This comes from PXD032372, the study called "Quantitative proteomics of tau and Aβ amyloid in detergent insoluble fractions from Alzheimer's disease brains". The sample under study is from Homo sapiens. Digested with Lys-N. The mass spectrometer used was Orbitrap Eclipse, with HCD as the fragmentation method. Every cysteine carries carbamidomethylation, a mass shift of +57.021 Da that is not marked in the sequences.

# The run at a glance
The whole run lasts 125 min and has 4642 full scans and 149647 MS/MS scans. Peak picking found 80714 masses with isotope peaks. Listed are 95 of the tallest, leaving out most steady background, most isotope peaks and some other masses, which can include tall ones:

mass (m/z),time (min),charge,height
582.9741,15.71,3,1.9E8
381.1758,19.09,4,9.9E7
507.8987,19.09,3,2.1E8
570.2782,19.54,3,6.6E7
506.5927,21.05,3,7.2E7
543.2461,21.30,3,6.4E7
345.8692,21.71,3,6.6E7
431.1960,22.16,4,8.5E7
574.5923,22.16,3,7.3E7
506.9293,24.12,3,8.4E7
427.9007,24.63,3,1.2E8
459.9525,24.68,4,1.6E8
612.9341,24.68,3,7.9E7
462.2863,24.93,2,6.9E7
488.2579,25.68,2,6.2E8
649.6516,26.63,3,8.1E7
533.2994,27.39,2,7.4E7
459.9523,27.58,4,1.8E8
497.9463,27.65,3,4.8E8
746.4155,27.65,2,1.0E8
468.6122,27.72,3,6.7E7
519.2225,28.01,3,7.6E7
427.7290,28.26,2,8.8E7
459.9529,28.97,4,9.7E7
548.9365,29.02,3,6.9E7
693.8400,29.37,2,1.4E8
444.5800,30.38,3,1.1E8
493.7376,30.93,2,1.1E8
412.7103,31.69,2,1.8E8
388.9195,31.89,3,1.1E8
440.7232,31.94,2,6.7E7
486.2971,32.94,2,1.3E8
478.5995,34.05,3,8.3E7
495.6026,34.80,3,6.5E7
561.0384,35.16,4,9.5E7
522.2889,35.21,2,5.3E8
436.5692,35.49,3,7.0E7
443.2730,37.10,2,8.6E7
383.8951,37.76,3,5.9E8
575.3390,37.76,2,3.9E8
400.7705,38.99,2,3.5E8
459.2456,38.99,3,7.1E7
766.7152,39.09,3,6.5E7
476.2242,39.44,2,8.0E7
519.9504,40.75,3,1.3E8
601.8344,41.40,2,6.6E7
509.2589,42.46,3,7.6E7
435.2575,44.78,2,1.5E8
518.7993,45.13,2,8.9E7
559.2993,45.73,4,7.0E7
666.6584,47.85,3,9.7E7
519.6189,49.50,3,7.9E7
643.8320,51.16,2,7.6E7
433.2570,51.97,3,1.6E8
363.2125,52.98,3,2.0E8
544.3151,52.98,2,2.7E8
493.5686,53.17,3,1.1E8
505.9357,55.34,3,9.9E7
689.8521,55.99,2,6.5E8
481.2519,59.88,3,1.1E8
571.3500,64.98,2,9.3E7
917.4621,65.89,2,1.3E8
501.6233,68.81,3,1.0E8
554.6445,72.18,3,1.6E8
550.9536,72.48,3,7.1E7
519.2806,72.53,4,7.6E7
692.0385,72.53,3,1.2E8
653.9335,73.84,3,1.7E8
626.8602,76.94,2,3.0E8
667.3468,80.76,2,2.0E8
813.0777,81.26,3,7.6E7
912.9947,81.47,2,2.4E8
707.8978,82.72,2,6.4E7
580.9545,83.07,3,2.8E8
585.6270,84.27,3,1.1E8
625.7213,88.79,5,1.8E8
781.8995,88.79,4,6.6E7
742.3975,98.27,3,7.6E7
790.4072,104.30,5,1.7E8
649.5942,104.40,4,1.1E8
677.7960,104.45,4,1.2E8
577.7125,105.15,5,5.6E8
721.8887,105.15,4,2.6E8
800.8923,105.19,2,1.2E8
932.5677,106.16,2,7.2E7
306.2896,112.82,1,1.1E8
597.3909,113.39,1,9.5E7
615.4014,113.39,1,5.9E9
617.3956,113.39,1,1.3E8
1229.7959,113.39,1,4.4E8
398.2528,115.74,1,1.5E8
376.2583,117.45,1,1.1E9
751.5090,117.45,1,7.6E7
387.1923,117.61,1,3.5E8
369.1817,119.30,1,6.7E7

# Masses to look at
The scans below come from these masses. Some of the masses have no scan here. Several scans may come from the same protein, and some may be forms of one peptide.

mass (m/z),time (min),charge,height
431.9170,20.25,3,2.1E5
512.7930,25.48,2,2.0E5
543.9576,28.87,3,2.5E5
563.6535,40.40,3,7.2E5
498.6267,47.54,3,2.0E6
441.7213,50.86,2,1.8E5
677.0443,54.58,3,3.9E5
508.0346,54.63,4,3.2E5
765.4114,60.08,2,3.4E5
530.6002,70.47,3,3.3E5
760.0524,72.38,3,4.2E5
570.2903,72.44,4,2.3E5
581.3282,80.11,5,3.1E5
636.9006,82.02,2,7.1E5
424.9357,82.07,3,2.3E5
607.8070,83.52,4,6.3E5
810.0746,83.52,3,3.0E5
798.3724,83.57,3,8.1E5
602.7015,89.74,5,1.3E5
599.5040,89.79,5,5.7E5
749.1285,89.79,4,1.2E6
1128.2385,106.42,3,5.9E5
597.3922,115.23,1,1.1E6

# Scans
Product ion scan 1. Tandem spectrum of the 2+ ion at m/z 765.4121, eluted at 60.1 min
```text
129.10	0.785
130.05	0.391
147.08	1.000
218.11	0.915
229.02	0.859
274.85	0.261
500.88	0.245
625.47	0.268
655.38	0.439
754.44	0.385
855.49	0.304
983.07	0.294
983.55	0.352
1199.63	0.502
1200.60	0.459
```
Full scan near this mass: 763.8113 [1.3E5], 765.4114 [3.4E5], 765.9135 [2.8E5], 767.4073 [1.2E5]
Interpreted peaks:
mz,ion
147.08,y1 +Q
218.11,y2 +A
655.38,b6
754.44,b7 +V
855.49,b8 +T
983.55,b9 +Q
1199.63,b11 +SE
130.05,y1-NH3
Likeliest peptide: KLNVAEVTQSEIAQ - firm, 99%
From: Alpha-parvin (PARVA, Q9NVD7)

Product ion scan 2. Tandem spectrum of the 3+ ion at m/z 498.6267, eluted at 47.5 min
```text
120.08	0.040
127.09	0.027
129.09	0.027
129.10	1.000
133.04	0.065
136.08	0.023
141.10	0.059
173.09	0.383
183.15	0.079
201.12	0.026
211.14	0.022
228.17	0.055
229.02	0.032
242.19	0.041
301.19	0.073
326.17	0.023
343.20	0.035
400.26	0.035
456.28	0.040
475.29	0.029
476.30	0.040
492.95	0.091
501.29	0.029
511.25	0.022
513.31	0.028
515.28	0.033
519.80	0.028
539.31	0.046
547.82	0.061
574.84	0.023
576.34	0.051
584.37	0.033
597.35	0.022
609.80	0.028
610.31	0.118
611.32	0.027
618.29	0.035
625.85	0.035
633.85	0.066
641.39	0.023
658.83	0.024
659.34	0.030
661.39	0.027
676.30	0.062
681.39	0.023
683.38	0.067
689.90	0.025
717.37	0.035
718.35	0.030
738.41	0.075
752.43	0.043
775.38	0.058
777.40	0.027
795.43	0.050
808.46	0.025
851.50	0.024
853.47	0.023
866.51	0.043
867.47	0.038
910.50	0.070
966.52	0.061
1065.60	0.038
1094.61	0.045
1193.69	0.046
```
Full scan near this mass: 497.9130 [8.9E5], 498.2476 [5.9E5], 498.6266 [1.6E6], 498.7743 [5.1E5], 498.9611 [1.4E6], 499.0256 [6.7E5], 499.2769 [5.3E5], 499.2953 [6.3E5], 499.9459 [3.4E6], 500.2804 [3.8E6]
Interpreted peaks:
mz,ion
173.09,y2 +GP
301.19,y3 +K
400.26,y4 +V
515.28,y5 +D
853.47,y8 +PQI
910.50,y9 +G
519.80,y10 2+ +K
576.34,y11 2+ +L
633.85,y12 2+ +D
683.38,y13 2+ +V
228.17,b2 +KV
343.20,b3 +D
456.28,b4 +L
584.37,b5 +K
641.39,b6 +G
866.51,b8 +PQ
1094.61,b10 +ID
547.82,b10 2+
1193.69,b11 +V
597.35,b11 2+
661.39,b12 2+ +K
689.90,b13 2+ +G
738.41,y7-H2O
211.14,b2-NH3
326.17,b3-NH3
539.31,b10-NH3 2+
681.39,b13-NH3 2+
492.95,precursor-NH3 3+
Likeliest peptide: KVDLKGPQIDVKGP - firm, 99%
From: Protein AHNAK2 (AHNAK2, Q8IVF2)

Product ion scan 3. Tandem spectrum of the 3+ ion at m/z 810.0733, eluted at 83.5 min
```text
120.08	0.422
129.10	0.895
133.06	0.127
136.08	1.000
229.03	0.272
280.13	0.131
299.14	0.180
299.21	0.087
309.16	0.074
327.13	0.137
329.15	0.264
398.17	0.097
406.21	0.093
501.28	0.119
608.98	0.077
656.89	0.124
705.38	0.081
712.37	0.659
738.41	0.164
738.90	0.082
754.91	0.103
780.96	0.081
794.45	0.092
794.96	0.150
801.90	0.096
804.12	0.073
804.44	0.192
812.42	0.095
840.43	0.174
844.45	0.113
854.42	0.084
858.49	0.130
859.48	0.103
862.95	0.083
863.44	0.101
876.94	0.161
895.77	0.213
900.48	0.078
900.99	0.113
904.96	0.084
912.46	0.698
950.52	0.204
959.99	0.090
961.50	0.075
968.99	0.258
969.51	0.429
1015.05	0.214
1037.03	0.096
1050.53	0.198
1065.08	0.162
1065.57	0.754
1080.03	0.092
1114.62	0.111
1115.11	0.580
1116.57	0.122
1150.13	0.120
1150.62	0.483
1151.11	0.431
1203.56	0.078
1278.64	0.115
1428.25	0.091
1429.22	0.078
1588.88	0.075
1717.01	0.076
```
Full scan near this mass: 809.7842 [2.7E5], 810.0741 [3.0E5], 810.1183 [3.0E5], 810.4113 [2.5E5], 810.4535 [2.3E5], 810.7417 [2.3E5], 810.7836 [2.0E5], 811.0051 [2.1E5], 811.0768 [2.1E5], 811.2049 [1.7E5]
Interpreted peaks:
mz,ion
329.15,y2 +YF
705.38,b13 2+
754.91,b14 2+ +V
812.42,b15 2+ +D
876.94,b16 2+ +E
912.46,b17 2+ +A
968.99,b18 2+ +I
1050.53,b19 2+ +Y
1278.64,b12-H2O
959.99,b18-H2O 2+
120.08,immonium F
136.08,immonium Y
Likeliest peptide: KGPAPRETKDTDIVDEAIYYF - good, 90%
From: Actin-related protein 2/3 complex subunit 3 (ARPC3, O15145)
Probable co-eluting peptide: KAVTEVLARTIEYLQPNPASRA/3 at m/z 809.78, with b3 299.21, y7 712.37, y8 840.43, y10 1116.57

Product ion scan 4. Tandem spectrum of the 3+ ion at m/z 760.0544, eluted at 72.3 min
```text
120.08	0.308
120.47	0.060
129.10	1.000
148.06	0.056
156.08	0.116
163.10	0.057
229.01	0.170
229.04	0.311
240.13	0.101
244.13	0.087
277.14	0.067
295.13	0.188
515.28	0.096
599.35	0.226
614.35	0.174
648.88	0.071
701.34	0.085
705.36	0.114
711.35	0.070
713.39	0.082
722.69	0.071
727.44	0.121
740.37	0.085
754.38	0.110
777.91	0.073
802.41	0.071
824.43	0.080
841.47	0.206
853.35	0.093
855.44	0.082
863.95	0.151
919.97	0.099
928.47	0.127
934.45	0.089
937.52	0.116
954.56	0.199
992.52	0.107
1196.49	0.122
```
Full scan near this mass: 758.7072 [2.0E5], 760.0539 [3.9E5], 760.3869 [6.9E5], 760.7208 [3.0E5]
Interpreted peaks:
mz,ion
148.06,y1 +E
295.13,y2 +F
853.35,y7
1196.49,y10 +DVE
515.28,b5
614.35,b6 +V
727.44,b7 +L
841.47,b8 +N
954.56,b9 +L
599.35,b11 2+ +KD
648.88,b12 2+ +V
713.39,b13 2+ +E
777.91,b14 2+ +E
863.95,b16 2+ +GD
928.47,b17 2+ +E
992.52,b18 2+ +K
937.52,b9-NH3
855.44,b16-NH3 2+
919.97,b17-NH3 2+
754.38,precursor-NH3 3+
244.13,internal KD
120.08,immonium F
Likeliest peptide: KGSLEVLNLKDVEEGDEKFE - firm, 99%
From: Ribosome maturation protein SBDS (SBDS, Q9Y3A5)

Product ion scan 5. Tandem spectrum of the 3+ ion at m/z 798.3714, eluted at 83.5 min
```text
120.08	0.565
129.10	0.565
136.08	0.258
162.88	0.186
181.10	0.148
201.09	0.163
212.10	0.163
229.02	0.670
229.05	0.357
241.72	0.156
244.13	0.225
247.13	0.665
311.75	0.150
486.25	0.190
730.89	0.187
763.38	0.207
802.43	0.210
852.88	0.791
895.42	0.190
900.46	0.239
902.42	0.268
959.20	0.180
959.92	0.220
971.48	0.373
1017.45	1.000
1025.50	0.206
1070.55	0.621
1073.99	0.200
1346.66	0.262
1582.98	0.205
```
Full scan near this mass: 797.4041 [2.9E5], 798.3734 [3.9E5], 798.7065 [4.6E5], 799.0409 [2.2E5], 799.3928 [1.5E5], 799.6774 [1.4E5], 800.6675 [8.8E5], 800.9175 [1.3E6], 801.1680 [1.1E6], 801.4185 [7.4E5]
Interpreted peaks:
mz,ion
247.13,y2 +LD
244.13,b2 +KD
900.46,b9
971.48,b10 +A
486.25,b10 2+
1070.55,b11 +V
1346.66,b13 +FE
852.88,b17 2+
902.42,b18 2+ +V
959.92,b19 2+ +D
1017.45,b20 2+ +D
1073.99,b21 2+ +L
120.08,immonium F
Likeliest peptide: KDKPSGDTAAVFEEGGDVDDLLD - good, 90%
From: X-ray repair cross-complementing protein 5 (XRCC5, P13010)

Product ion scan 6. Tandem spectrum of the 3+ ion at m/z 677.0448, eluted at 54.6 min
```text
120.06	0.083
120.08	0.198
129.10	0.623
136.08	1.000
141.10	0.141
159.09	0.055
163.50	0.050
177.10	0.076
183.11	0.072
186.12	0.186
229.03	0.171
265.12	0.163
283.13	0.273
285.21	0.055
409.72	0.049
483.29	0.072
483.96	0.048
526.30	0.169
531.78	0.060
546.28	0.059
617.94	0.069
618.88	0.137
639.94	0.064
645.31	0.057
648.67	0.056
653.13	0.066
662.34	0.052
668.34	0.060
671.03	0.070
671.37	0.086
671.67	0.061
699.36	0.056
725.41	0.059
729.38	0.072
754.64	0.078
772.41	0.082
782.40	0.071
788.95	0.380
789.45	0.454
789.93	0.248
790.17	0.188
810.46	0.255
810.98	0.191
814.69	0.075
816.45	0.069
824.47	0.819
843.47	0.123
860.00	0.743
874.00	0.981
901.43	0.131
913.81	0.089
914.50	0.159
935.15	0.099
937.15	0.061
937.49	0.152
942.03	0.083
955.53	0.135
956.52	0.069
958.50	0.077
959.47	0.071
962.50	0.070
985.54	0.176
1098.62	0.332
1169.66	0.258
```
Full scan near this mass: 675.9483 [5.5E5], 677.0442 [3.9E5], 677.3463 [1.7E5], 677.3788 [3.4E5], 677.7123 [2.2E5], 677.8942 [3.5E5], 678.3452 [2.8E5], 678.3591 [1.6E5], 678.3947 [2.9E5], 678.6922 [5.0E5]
Interpreted peaks:
mz,ion
120.06,y1 +T
283.13,y2 +Y
285.21,b2 +KR
618.88,b10 2+
788.95,b13 2+ +PNE
824.47,b14 2+ +A
874.00,b15 2+ +V
955.53,b16 2+ +Y
265.12,y2-H2O
671.37,precursor-NH3 3+
136.08,immonium Y
789.45,b13 2+ isotope
Likeliest peptide: KRNELVIRVQPNEAVYT - good, 90%
From: Glucose-6-phosphate 1-dehydrogenase (G6PD, P11413)

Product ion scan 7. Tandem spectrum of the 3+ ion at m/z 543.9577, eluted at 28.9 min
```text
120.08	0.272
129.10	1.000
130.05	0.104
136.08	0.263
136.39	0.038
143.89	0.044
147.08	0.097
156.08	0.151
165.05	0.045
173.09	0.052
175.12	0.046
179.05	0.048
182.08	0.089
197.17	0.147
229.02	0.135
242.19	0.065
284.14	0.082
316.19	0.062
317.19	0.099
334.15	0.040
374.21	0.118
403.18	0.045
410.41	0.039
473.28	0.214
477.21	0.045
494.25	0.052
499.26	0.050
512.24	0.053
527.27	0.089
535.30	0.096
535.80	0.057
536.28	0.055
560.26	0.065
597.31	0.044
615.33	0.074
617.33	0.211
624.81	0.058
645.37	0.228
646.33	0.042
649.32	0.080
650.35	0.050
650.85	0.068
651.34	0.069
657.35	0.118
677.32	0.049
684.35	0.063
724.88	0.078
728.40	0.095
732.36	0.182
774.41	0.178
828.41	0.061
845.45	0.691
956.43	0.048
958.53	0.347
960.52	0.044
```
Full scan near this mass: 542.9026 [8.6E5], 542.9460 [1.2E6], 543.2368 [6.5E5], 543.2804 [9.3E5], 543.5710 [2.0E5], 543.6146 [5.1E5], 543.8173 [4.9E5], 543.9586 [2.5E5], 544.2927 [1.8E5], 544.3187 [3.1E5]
Interpreted peaks:
mz,ion
175.12,y1 +R
374.21,y3 +AQ
473.28,y4 +V
645.37,y6 +TA
774.41,y7 +E
657.35,b6
728.40,b7 +A
Likeliest peptide: KTLEGQAQETAVAQR - good, 90%
From: Protein AHNAK2 (AHNAK2, Q8IVF2)

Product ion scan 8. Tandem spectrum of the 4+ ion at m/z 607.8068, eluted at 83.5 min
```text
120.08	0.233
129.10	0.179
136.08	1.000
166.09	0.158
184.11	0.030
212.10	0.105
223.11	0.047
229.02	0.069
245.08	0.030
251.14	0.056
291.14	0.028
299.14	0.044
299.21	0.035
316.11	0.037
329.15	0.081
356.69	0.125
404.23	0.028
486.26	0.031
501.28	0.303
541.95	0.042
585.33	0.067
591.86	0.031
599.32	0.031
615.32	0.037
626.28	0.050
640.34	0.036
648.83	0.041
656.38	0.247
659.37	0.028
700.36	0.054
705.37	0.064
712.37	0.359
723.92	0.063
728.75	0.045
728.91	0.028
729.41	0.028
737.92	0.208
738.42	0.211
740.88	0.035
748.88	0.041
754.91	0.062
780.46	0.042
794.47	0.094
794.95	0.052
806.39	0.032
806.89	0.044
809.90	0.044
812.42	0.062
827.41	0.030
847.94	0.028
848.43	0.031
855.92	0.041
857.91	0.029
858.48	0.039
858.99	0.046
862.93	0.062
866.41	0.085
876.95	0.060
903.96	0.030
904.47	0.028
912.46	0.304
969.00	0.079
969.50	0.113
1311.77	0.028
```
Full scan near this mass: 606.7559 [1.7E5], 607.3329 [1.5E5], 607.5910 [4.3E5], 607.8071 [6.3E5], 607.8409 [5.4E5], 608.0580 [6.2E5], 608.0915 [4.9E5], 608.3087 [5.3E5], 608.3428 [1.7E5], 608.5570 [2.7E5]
Same neutral mass as scan 3, at another charge and at about the same time. The peaks in common include that scan's b13 2+, b14 2+, b15 2+, b16 2+, b17 2+, b18 2+ and y2.
Interpreted peaks:
mz,ion
166.09,y1 +F
329.15,y2 +Y
648.83,b12 2+
705.37,b13 2+ +I
754.91,b14 2+ +V
812.42,b15 2+ +D
541.95,b15 3+
876.95,b16 2+ +E
912.46,b17 2+ +A
969.00,b18 2+ +I
903.96,b17-NH3 2+
316.11,internal DEA
120.08,immonium F
136.08,immonium Y
969.50,b18 2+ isotope
Likeliest peptide: KGPAPRETKDTDIVDEAIYYF - good, 90%
From: Actin-related protein 2/3 complex subunit 3 (ARPC3, O15145)
Probable co-eluting peptide: KAVTEVLARTIEYLQPNPASRA/4 at m/z 607.59, with b3 299.21, y5 501.28, y6 615.32, y7 712.37, b12 1311.77

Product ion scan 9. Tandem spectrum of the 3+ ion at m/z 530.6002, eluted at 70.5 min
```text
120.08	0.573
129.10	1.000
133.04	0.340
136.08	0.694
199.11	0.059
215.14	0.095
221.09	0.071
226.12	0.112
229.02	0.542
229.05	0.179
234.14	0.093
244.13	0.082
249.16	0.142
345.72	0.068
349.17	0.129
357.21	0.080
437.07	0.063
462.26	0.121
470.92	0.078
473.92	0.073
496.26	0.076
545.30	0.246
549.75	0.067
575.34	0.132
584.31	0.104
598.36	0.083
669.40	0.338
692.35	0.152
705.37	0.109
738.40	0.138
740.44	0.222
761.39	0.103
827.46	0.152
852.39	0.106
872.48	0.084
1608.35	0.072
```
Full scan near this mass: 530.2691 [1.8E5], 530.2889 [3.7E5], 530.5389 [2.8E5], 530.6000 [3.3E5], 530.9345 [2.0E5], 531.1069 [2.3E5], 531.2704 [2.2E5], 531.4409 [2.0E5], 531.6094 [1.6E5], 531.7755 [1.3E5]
Interpreted peaks:
mz,ion
234.14,y2 +KS
349.17,y3 +D
462.26,y4 +L
575.34,y5 +L
738.40,y6 +Y
545.30,b5
692.35,b6 +F
852.39,b7 +C
357.21,internal LDK
120.08,immonium F
133.04,immonium C(cam)
136.08,immonium Y
Likeliest peptide: KTVTDFCYLLDKS - firm, 99%
From: Protein SCAI (SCAI, Q8N9R8)

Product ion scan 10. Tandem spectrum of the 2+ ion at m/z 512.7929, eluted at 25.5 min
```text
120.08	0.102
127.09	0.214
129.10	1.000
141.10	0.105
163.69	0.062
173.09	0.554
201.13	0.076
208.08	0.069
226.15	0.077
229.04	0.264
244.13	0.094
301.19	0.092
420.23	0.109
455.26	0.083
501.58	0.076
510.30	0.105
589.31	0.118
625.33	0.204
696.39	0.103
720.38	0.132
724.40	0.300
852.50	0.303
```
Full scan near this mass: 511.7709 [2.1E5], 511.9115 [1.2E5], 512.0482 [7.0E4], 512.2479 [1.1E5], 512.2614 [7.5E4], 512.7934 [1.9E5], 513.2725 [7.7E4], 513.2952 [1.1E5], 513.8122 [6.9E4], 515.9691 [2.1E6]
Interpreted peaks:
mz,ion
173.09,y2 +GP
301.19,y3 +K
420.23,y8 2+
510.30,b5
625.33,b6 +D
724.40,b7 +V
852.50,b8 +K
455.26,b9 2+ +G
Likeliest peptide: KGPQVDVKGP - good, 95%
From: Protein AHNAK2 (AHNAK2, Q8IVF2)

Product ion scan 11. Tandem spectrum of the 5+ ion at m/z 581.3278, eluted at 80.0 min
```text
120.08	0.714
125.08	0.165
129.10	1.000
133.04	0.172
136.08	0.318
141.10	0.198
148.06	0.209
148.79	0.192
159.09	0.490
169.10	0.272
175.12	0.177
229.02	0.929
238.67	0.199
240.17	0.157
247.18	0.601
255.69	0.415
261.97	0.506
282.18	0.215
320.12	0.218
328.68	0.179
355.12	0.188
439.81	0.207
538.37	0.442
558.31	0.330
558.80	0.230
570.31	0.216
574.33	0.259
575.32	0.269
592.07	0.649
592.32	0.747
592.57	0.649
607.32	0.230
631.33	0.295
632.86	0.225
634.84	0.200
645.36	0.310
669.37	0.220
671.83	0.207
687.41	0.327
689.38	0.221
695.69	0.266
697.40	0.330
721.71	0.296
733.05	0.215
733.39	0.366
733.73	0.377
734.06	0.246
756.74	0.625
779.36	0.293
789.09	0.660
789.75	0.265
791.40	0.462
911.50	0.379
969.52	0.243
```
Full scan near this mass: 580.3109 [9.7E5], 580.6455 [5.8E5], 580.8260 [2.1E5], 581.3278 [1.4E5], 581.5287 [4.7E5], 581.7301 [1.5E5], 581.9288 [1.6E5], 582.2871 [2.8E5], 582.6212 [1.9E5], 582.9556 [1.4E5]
Interpreted peaks:
mz,ion
574.33,y5
687.41,y6 +L
911.50,y8 +SH
634.84,y11 2+ +DEL
733.05,y19 3+
756.74,y20 3+ +A
789.09,y21 3+ +P
129.10,b2 2+ +KK
538.37,b5 +PAL
240.17,b2-NH3
282.18,internal PAL
733.39,y19 3+ isotope
Likeliest peptide: KKPALPALSRTTELQDELSHLRSQIA - good, 90%
From: Mitochondrial fission regulator 1-like (MTFR1L, Q9H019)

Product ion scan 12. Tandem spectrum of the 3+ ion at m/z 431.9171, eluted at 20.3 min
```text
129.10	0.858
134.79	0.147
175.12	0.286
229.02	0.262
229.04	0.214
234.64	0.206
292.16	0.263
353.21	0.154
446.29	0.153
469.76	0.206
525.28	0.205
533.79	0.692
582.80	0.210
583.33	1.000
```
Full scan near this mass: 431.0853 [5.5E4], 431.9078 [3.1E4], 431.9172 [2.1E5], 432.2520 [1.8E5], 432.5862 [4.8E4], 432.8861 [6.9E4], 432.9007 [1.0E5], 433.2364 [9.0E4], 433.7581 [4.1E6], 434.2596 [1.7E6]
Interpreted peaks:
mz,ion
175.12,y1 +R
234.64,y3 2+ +RH
292.16,y4 2+ +D
469.76,y7 2+ +LIE
533.79,y8 2+ +Q
583.33,y9 2+ +V
525.28,y8-NH3 2+
Likeliest peptide: KVQLIEDRHR - firm, 99%
From: Spectrin beta chain, erythrocytic (SPTB, P11277)

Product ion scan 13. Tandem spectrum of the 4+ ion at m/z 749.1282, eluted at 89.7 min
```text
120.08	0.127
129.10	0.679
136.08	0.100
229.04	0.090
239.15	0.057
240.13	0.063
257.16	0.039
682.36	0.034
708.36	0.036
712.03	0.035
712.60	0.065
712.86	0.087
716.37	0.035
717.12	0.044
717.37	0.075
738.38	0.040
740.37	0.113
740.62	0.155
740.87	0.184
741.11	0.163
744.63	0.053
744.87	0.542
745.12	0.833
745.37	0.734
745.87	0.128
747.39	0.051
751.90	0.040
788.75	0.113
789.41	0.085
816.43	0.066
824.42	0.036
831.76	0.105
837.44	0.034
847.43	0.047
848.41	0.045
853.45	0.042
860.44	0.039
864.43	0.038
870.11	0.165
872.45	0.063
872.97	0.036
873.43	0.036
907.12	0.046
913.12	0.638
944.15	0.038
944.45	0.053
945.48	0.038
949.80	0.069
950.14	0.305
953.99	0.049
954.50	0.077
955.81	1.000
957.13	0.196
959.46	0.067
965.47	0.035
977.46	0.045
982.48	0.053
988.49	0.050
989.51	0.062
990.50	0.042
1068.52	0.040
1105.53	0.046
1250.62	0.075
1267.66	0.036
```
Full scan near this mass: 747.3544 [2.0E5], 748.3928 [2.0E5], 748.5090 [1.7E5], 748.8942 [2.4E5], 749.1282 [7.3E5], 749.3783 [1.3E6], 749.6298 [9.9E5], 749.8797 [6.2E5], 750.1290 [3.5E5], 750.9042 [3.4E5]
Interpreted peaks:
mz,ion
747.39,y6
848.41,y7 +T
977.46,y8 +E
1105.53,y9 +Q
751.90,y12 2+ +QLR
872.45,y14 2+ +LQ
953.99,y15 2+ +Y
989.51,y16 2+ +A
712.03,y17 3+ +R
788.75,y19 3+ +VM
831.76,y20 3+ +E
870.11,y21 3+ +D
913.12,y22 3+ +E
955.81,y23 3+ +Q
257.16,b2 +KQ
959.46,y8-H2O
945.48,y15-NH3 2+
239.15,b2-H2O
240.13,b2-NH3
120.08,b2-H2O 2+
744.63,precursor-H2O 4+
744.87,precursor-NH3 4+
136.08,immonium Y
745.12,precursor-NH3 4+ isotope
745.37,precursor-NH3 4+ 2nd isotope
Likeliest peptide: KQEDEVMRAYLQQLRQETGLRLCE - firm, 99%
From: Actin-related protein 2/3 complex subunit 3 (ARPC3, O15145)

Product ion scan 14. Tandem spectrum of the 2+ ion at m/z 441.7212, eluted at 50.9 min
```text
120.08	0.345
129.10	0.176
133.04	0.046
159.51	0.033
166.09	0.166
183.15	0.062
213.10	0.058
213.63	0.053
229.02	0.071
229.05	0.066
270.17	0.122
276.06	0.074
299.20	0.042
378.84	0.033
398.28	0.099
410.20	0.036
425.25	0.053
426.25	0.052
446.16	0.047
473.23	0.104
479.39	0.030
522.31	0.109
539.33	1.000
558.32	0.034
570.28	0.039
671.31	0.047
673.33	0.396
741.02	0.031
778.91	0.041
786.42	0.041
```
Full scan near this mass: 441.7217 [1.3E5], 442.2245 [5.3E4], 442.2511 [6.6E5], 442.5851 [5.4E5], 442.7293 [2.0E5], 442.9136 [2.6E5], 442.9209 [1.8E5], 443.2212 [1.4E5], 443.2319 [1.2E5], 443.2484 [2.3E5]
Interpreted peaks: none
Likeliest peptide: unknown

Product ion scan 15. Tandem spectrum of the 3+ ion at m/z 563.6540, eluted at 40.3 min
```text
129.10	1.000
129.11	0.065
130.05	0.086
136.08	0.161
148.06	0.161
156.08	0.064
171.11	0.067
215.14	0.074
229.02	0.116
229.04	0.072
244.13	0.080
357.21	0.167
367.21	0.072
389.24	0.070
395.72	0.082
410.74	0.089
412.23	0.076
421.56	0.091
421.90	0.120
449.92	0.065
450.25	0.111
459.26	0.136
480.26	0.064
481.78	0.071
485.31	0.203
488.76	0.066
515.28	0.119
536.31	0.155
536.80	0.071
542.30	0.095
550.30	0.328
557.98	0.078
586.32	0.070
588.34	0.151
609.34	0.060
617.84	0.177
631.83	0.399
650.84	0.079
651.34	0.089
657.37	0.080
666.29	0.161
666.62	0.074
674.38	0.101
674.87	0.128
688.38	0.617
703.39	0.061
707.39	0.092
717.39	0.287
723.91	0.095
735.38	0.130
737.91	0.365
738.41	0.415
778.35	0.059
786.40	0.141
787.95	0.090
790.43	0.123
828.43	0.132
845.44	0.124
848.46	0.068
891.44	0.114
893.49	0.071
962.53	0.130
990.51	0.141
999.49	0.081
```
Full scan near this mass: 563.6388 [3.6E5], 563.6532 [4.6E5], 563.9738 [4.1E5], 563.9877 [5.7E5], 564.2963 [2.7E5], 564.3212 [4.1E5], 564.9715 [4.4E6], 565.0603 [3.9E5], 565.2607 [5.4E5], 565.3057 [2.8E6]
Interpreted peaks:
mz,ion
215.14,y2 +VP
244.13,b2 +KD
357.21,b3 +I
485.31,b4 +K
962.53,b9
481.78,b9 2+
550.30,b10 2+ +H
631.83,b11 2+ +Y
688.38,b12 2+ +L
737.91,b13 2+ +V
557.98,precursor-NH3 3+
136.08,immonium Y
738.41,b13 2+ isotope
Likeliest peptide: KDIKPAATHHYLVVP - firm, 99%
From: Adenosine 5'-monophosphoramidase HINT3 (HINT3, Q9NQE9)

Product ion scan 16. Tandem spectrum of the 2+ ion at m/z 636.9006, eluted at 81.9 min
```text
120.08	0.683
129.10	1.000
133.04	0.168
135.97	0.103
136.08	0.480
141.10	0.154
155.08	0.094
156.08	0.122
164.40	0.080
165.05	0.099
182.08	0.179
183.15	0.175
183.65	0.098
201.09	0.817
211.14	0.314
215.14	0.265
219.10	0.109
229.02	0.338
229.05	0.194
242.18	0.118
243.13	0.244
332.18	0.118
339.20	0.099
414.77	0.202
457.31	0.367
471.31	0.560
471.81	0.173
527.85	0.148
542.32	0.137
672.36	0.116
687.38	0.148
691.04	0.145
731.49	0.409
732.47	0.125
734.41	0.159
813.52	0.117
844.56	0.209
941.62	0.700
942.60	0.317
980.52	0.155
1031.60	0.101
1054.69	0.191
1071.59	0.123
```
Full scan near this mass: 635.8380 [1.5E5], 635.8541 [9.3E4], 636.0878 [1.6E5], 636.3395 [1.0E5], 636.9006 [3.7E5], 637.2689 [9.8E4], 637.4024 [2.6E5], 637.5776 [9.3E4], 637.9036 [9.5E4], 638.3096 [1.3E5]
Interpreted peaks:
mz,ion
219.10,y2 +EA
332.18,y3 +I
542.32,y5 +PL
1031.60,y9
242.18,b2 +KI
731.49,b6
414.77,b7 2+ +P
941.62,b8 +L
471.31,b8 2+
1054.69,b9 +I
527.85,b9 2+
201.09,y2-H2O
183.15,internal PL-CO
211.14,internal PL
215.14,internal TL
243.13,internal IE
120.08,immonium F
Likeliest peptide: KIKTLFPLIEA - firm, 99%
From: X-ray repair cross-complementing protein 5 (XRCC5, P13010)

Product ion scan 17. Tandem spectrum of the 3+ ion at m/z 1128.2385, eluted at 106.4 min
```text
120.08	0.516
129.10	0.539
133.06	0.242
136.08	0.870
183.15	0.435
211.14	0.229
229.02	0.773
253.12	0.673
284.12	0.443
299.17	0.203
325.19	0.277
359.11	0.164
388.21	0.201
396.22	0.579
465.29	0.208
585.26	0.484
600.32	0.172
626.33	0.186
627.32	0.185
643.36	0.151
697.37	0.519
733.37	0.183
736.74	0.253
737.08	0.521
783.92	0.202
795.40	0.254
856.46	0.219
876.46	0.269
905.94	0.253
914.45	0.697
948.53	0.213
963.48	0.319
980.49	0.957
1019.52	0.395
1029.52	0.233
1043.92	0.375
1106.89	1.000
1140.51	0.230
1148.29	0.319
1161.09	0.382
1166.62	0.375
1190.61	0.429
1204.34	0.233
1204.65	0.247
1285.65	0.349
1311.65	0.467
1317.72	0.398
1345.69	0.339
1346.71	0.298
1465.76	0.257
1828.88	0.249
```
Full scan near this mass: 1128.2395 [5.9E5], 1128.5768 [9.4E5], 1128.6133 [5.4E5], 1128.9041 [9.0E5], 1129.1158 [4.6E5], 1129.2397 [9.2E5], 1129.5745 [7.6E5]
Interpreted peaks:
mz,ion
253.12,y2 +YA
1345.69,y13
1465.76,b13
733.37,b13 2+
914.45,b16 2+ +TNF
1019.52,b18 2+ +PI
1161.09,b21 2+ +PGE
1311.65,b24 2+ +PGF
905.94,b16-NH3 2+
284.12,internal PGE
299.17,internal LNA
325.19,internal PLN
396.22,internal PLNA
626.33,internal PGFPLN
120.08,immonium F
136.08,immonium Y
Likeliest peptide: KSQGEKEMYTLGITNFPIPGEPGFPLNAIYA - tentative, 60%
From: Actin-related protein 2/3 complex subunit 3 (ARPC3, O15145), if the peptide is right

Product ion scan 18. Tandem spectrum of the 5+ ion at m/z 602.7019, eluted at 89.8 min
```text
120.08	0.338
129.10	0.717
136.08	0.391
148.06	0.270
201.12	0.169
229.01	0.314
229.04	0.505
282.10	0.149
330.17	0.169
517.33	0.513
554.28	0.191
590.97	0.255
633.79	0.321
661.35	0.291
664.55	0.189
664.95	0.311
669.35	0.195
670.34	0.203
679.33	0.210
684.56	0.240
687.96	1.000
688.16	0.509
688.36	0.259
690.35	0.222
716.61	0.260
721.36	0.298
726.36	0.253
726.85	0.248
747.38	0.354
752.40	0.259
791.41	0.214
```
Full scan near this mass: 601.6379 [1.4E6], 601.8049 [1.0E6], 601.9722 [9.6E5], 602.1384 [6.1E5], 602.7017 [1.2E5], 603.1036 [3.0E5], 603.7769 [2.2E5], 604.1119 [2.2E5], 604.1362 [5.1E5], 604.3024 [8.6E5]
Interpreted peaks:
mz,ion
148.06,y1 +E
747.38,y6
633.79,b10 2+
721.36,b17 3+
120.08,b2-H2O 2+
136.08,immonium Y
Likeliest peptide: KQEDEVM[Oxidation]RAYLQQLRQETGLRLCE - tentative, 60%
From: Actin-related protein 2/3 complex subunit 3 (ARPC3, O15145), if the peptide is right

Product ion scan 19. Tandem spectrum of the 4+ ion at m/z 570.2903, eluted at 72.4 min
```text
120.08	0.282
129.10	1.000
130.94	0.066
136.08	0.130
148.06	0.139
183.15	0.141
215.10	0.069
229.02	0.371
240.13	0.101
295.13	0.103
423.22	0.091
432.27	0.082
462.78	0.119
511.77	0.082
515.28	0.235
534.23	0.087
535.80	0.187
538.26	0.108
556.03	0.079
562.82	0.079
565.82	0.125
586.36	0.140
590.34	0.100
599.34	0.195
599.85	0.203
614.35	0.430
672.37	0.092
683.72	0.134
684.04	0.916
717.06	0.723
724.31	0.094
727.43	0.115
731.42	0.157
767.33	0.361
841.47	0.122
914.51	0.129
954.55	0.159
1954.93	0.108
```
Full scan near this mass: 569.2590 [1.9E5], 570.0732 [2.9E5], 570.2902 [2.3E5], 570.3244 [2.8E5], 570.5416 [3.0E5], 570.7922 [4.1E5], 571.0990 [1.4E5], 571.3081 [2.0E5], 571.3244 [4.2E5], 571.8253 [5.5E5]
The same neutral mass as scan 4, in a different charge state and at about the same time. Shared peaks include that scan's b5, b6, b7, b8, b9, b11 2+, y1 and y2.
Interpreted peaks:
mz,ion
148.06,y1 +E
295.13,y2 +F
423.22,y3 +K
724.31,y6 +GDE
538.26,y19 4+
515.28,b5
614.35,b6 +V
727.43,b7 +L
841.47,b8 +N
954.55,b9 +L
599.34,b11 2+ +KD
590.34,b11-H2O 2+
586.36,a6
120.08,immonium F
599.85,b11 2+ isotope
Likeliest peptide: KGSLEVLNLKDVEEGDEKFE - firm, 99%
From: Ribosome maturation protein SBDS (SBDS, Q9Y3A5)

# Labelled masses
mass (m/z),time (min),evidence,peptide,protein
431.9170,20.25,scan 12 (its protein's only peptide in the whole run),KVQLIEDRHR,SPTB (rests on one peptide)
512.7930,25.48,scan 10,KGPQVDVKGP,AHNAK2
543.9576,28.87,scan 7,KTLEGQAQETAVAQR,AHNAK2
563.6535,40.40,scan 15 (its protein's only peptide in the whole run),KDIKPAATHHYLVVP,HINT3 (rests on one peptide)
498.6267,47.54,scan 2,KVDLKGPQIDVKGP,AHNAK2
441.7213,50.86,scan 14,unknown,-
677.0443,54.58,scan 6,KRNELVIRVQPNEAVYT,G6PD
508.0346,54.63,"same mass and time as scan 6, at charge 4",KRNELVIRVQPNEAVYT,G6PD
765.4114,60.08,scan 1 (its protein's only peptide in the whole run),KLNVAEVTQSEIAQ,PARVA (rests on one peptide)
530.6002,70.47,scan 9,KTVTDFCYLLDKS,SCAI
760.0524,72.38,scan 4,KGSLEVLNLKDVEEGDEKFE,SBDS
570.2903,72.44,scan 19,KGSLEVLNLKDVEEGDEKFE,SBDS
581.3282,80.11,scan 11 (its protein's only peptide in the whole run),KKPALPALSRTTELQDELSHLRSQIA,MTFR1L (rests on one peptide)
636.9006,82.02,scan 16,KIKTLFPLIEA,XRCC5
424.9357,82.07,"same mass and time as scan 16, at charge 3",KIKTLFPLIEA,XRCC5
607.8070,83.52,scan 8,KGPAPRETKDTDIVDEAIYYF,ARPC3
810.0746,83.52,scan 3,KGPAPRETKDTDIVDEAIYYF,ARPC3
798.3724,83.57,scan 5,KDKPSGDTAAVFEEGGDVDDLLD,XRCC5
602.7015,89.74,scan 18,KQEDEVM[Oxidation]RAYLQQLRQETGLRLCE (uncertain),"ARPC3, if the peptide is right"
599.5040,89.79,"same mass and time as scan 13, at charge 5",KQEDEVMRAYLQQLRQETGLRLCE,ARPC3
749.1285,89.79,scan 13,KQEDEVMRAYLQQLRQETGLRLCE,ARPC3
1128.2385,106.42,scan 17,KSQGEKEMYTLGITNFPIPGEPGFPLNAIYA (uncertain),"ARPC3, if the peptide is right"
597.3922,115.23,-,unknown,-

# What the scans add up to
- Scans 2, 7 and 10: 3 peptides of Protein AHNAK2 (AHNAK2, Q8IVF2). These scans cover residues 422-436, 928-941 and 1097-1106 of its 5795 residues.
- Scans 3, 8 and 13: 2 peptides of Actin-related protein 2/3 complex subunit 3 (ARPC3, O15145). These scans cover residues 29-49 and 123-146 of its 178 residues. Scans 17 and 18 may belong here too.
- Scans 5 and 16: 2 peptides of X-ray repair cross-complementing protein 5 (XRCC5, P13010). These scans cover residues 532-542 and 708-730 of its 732 residues.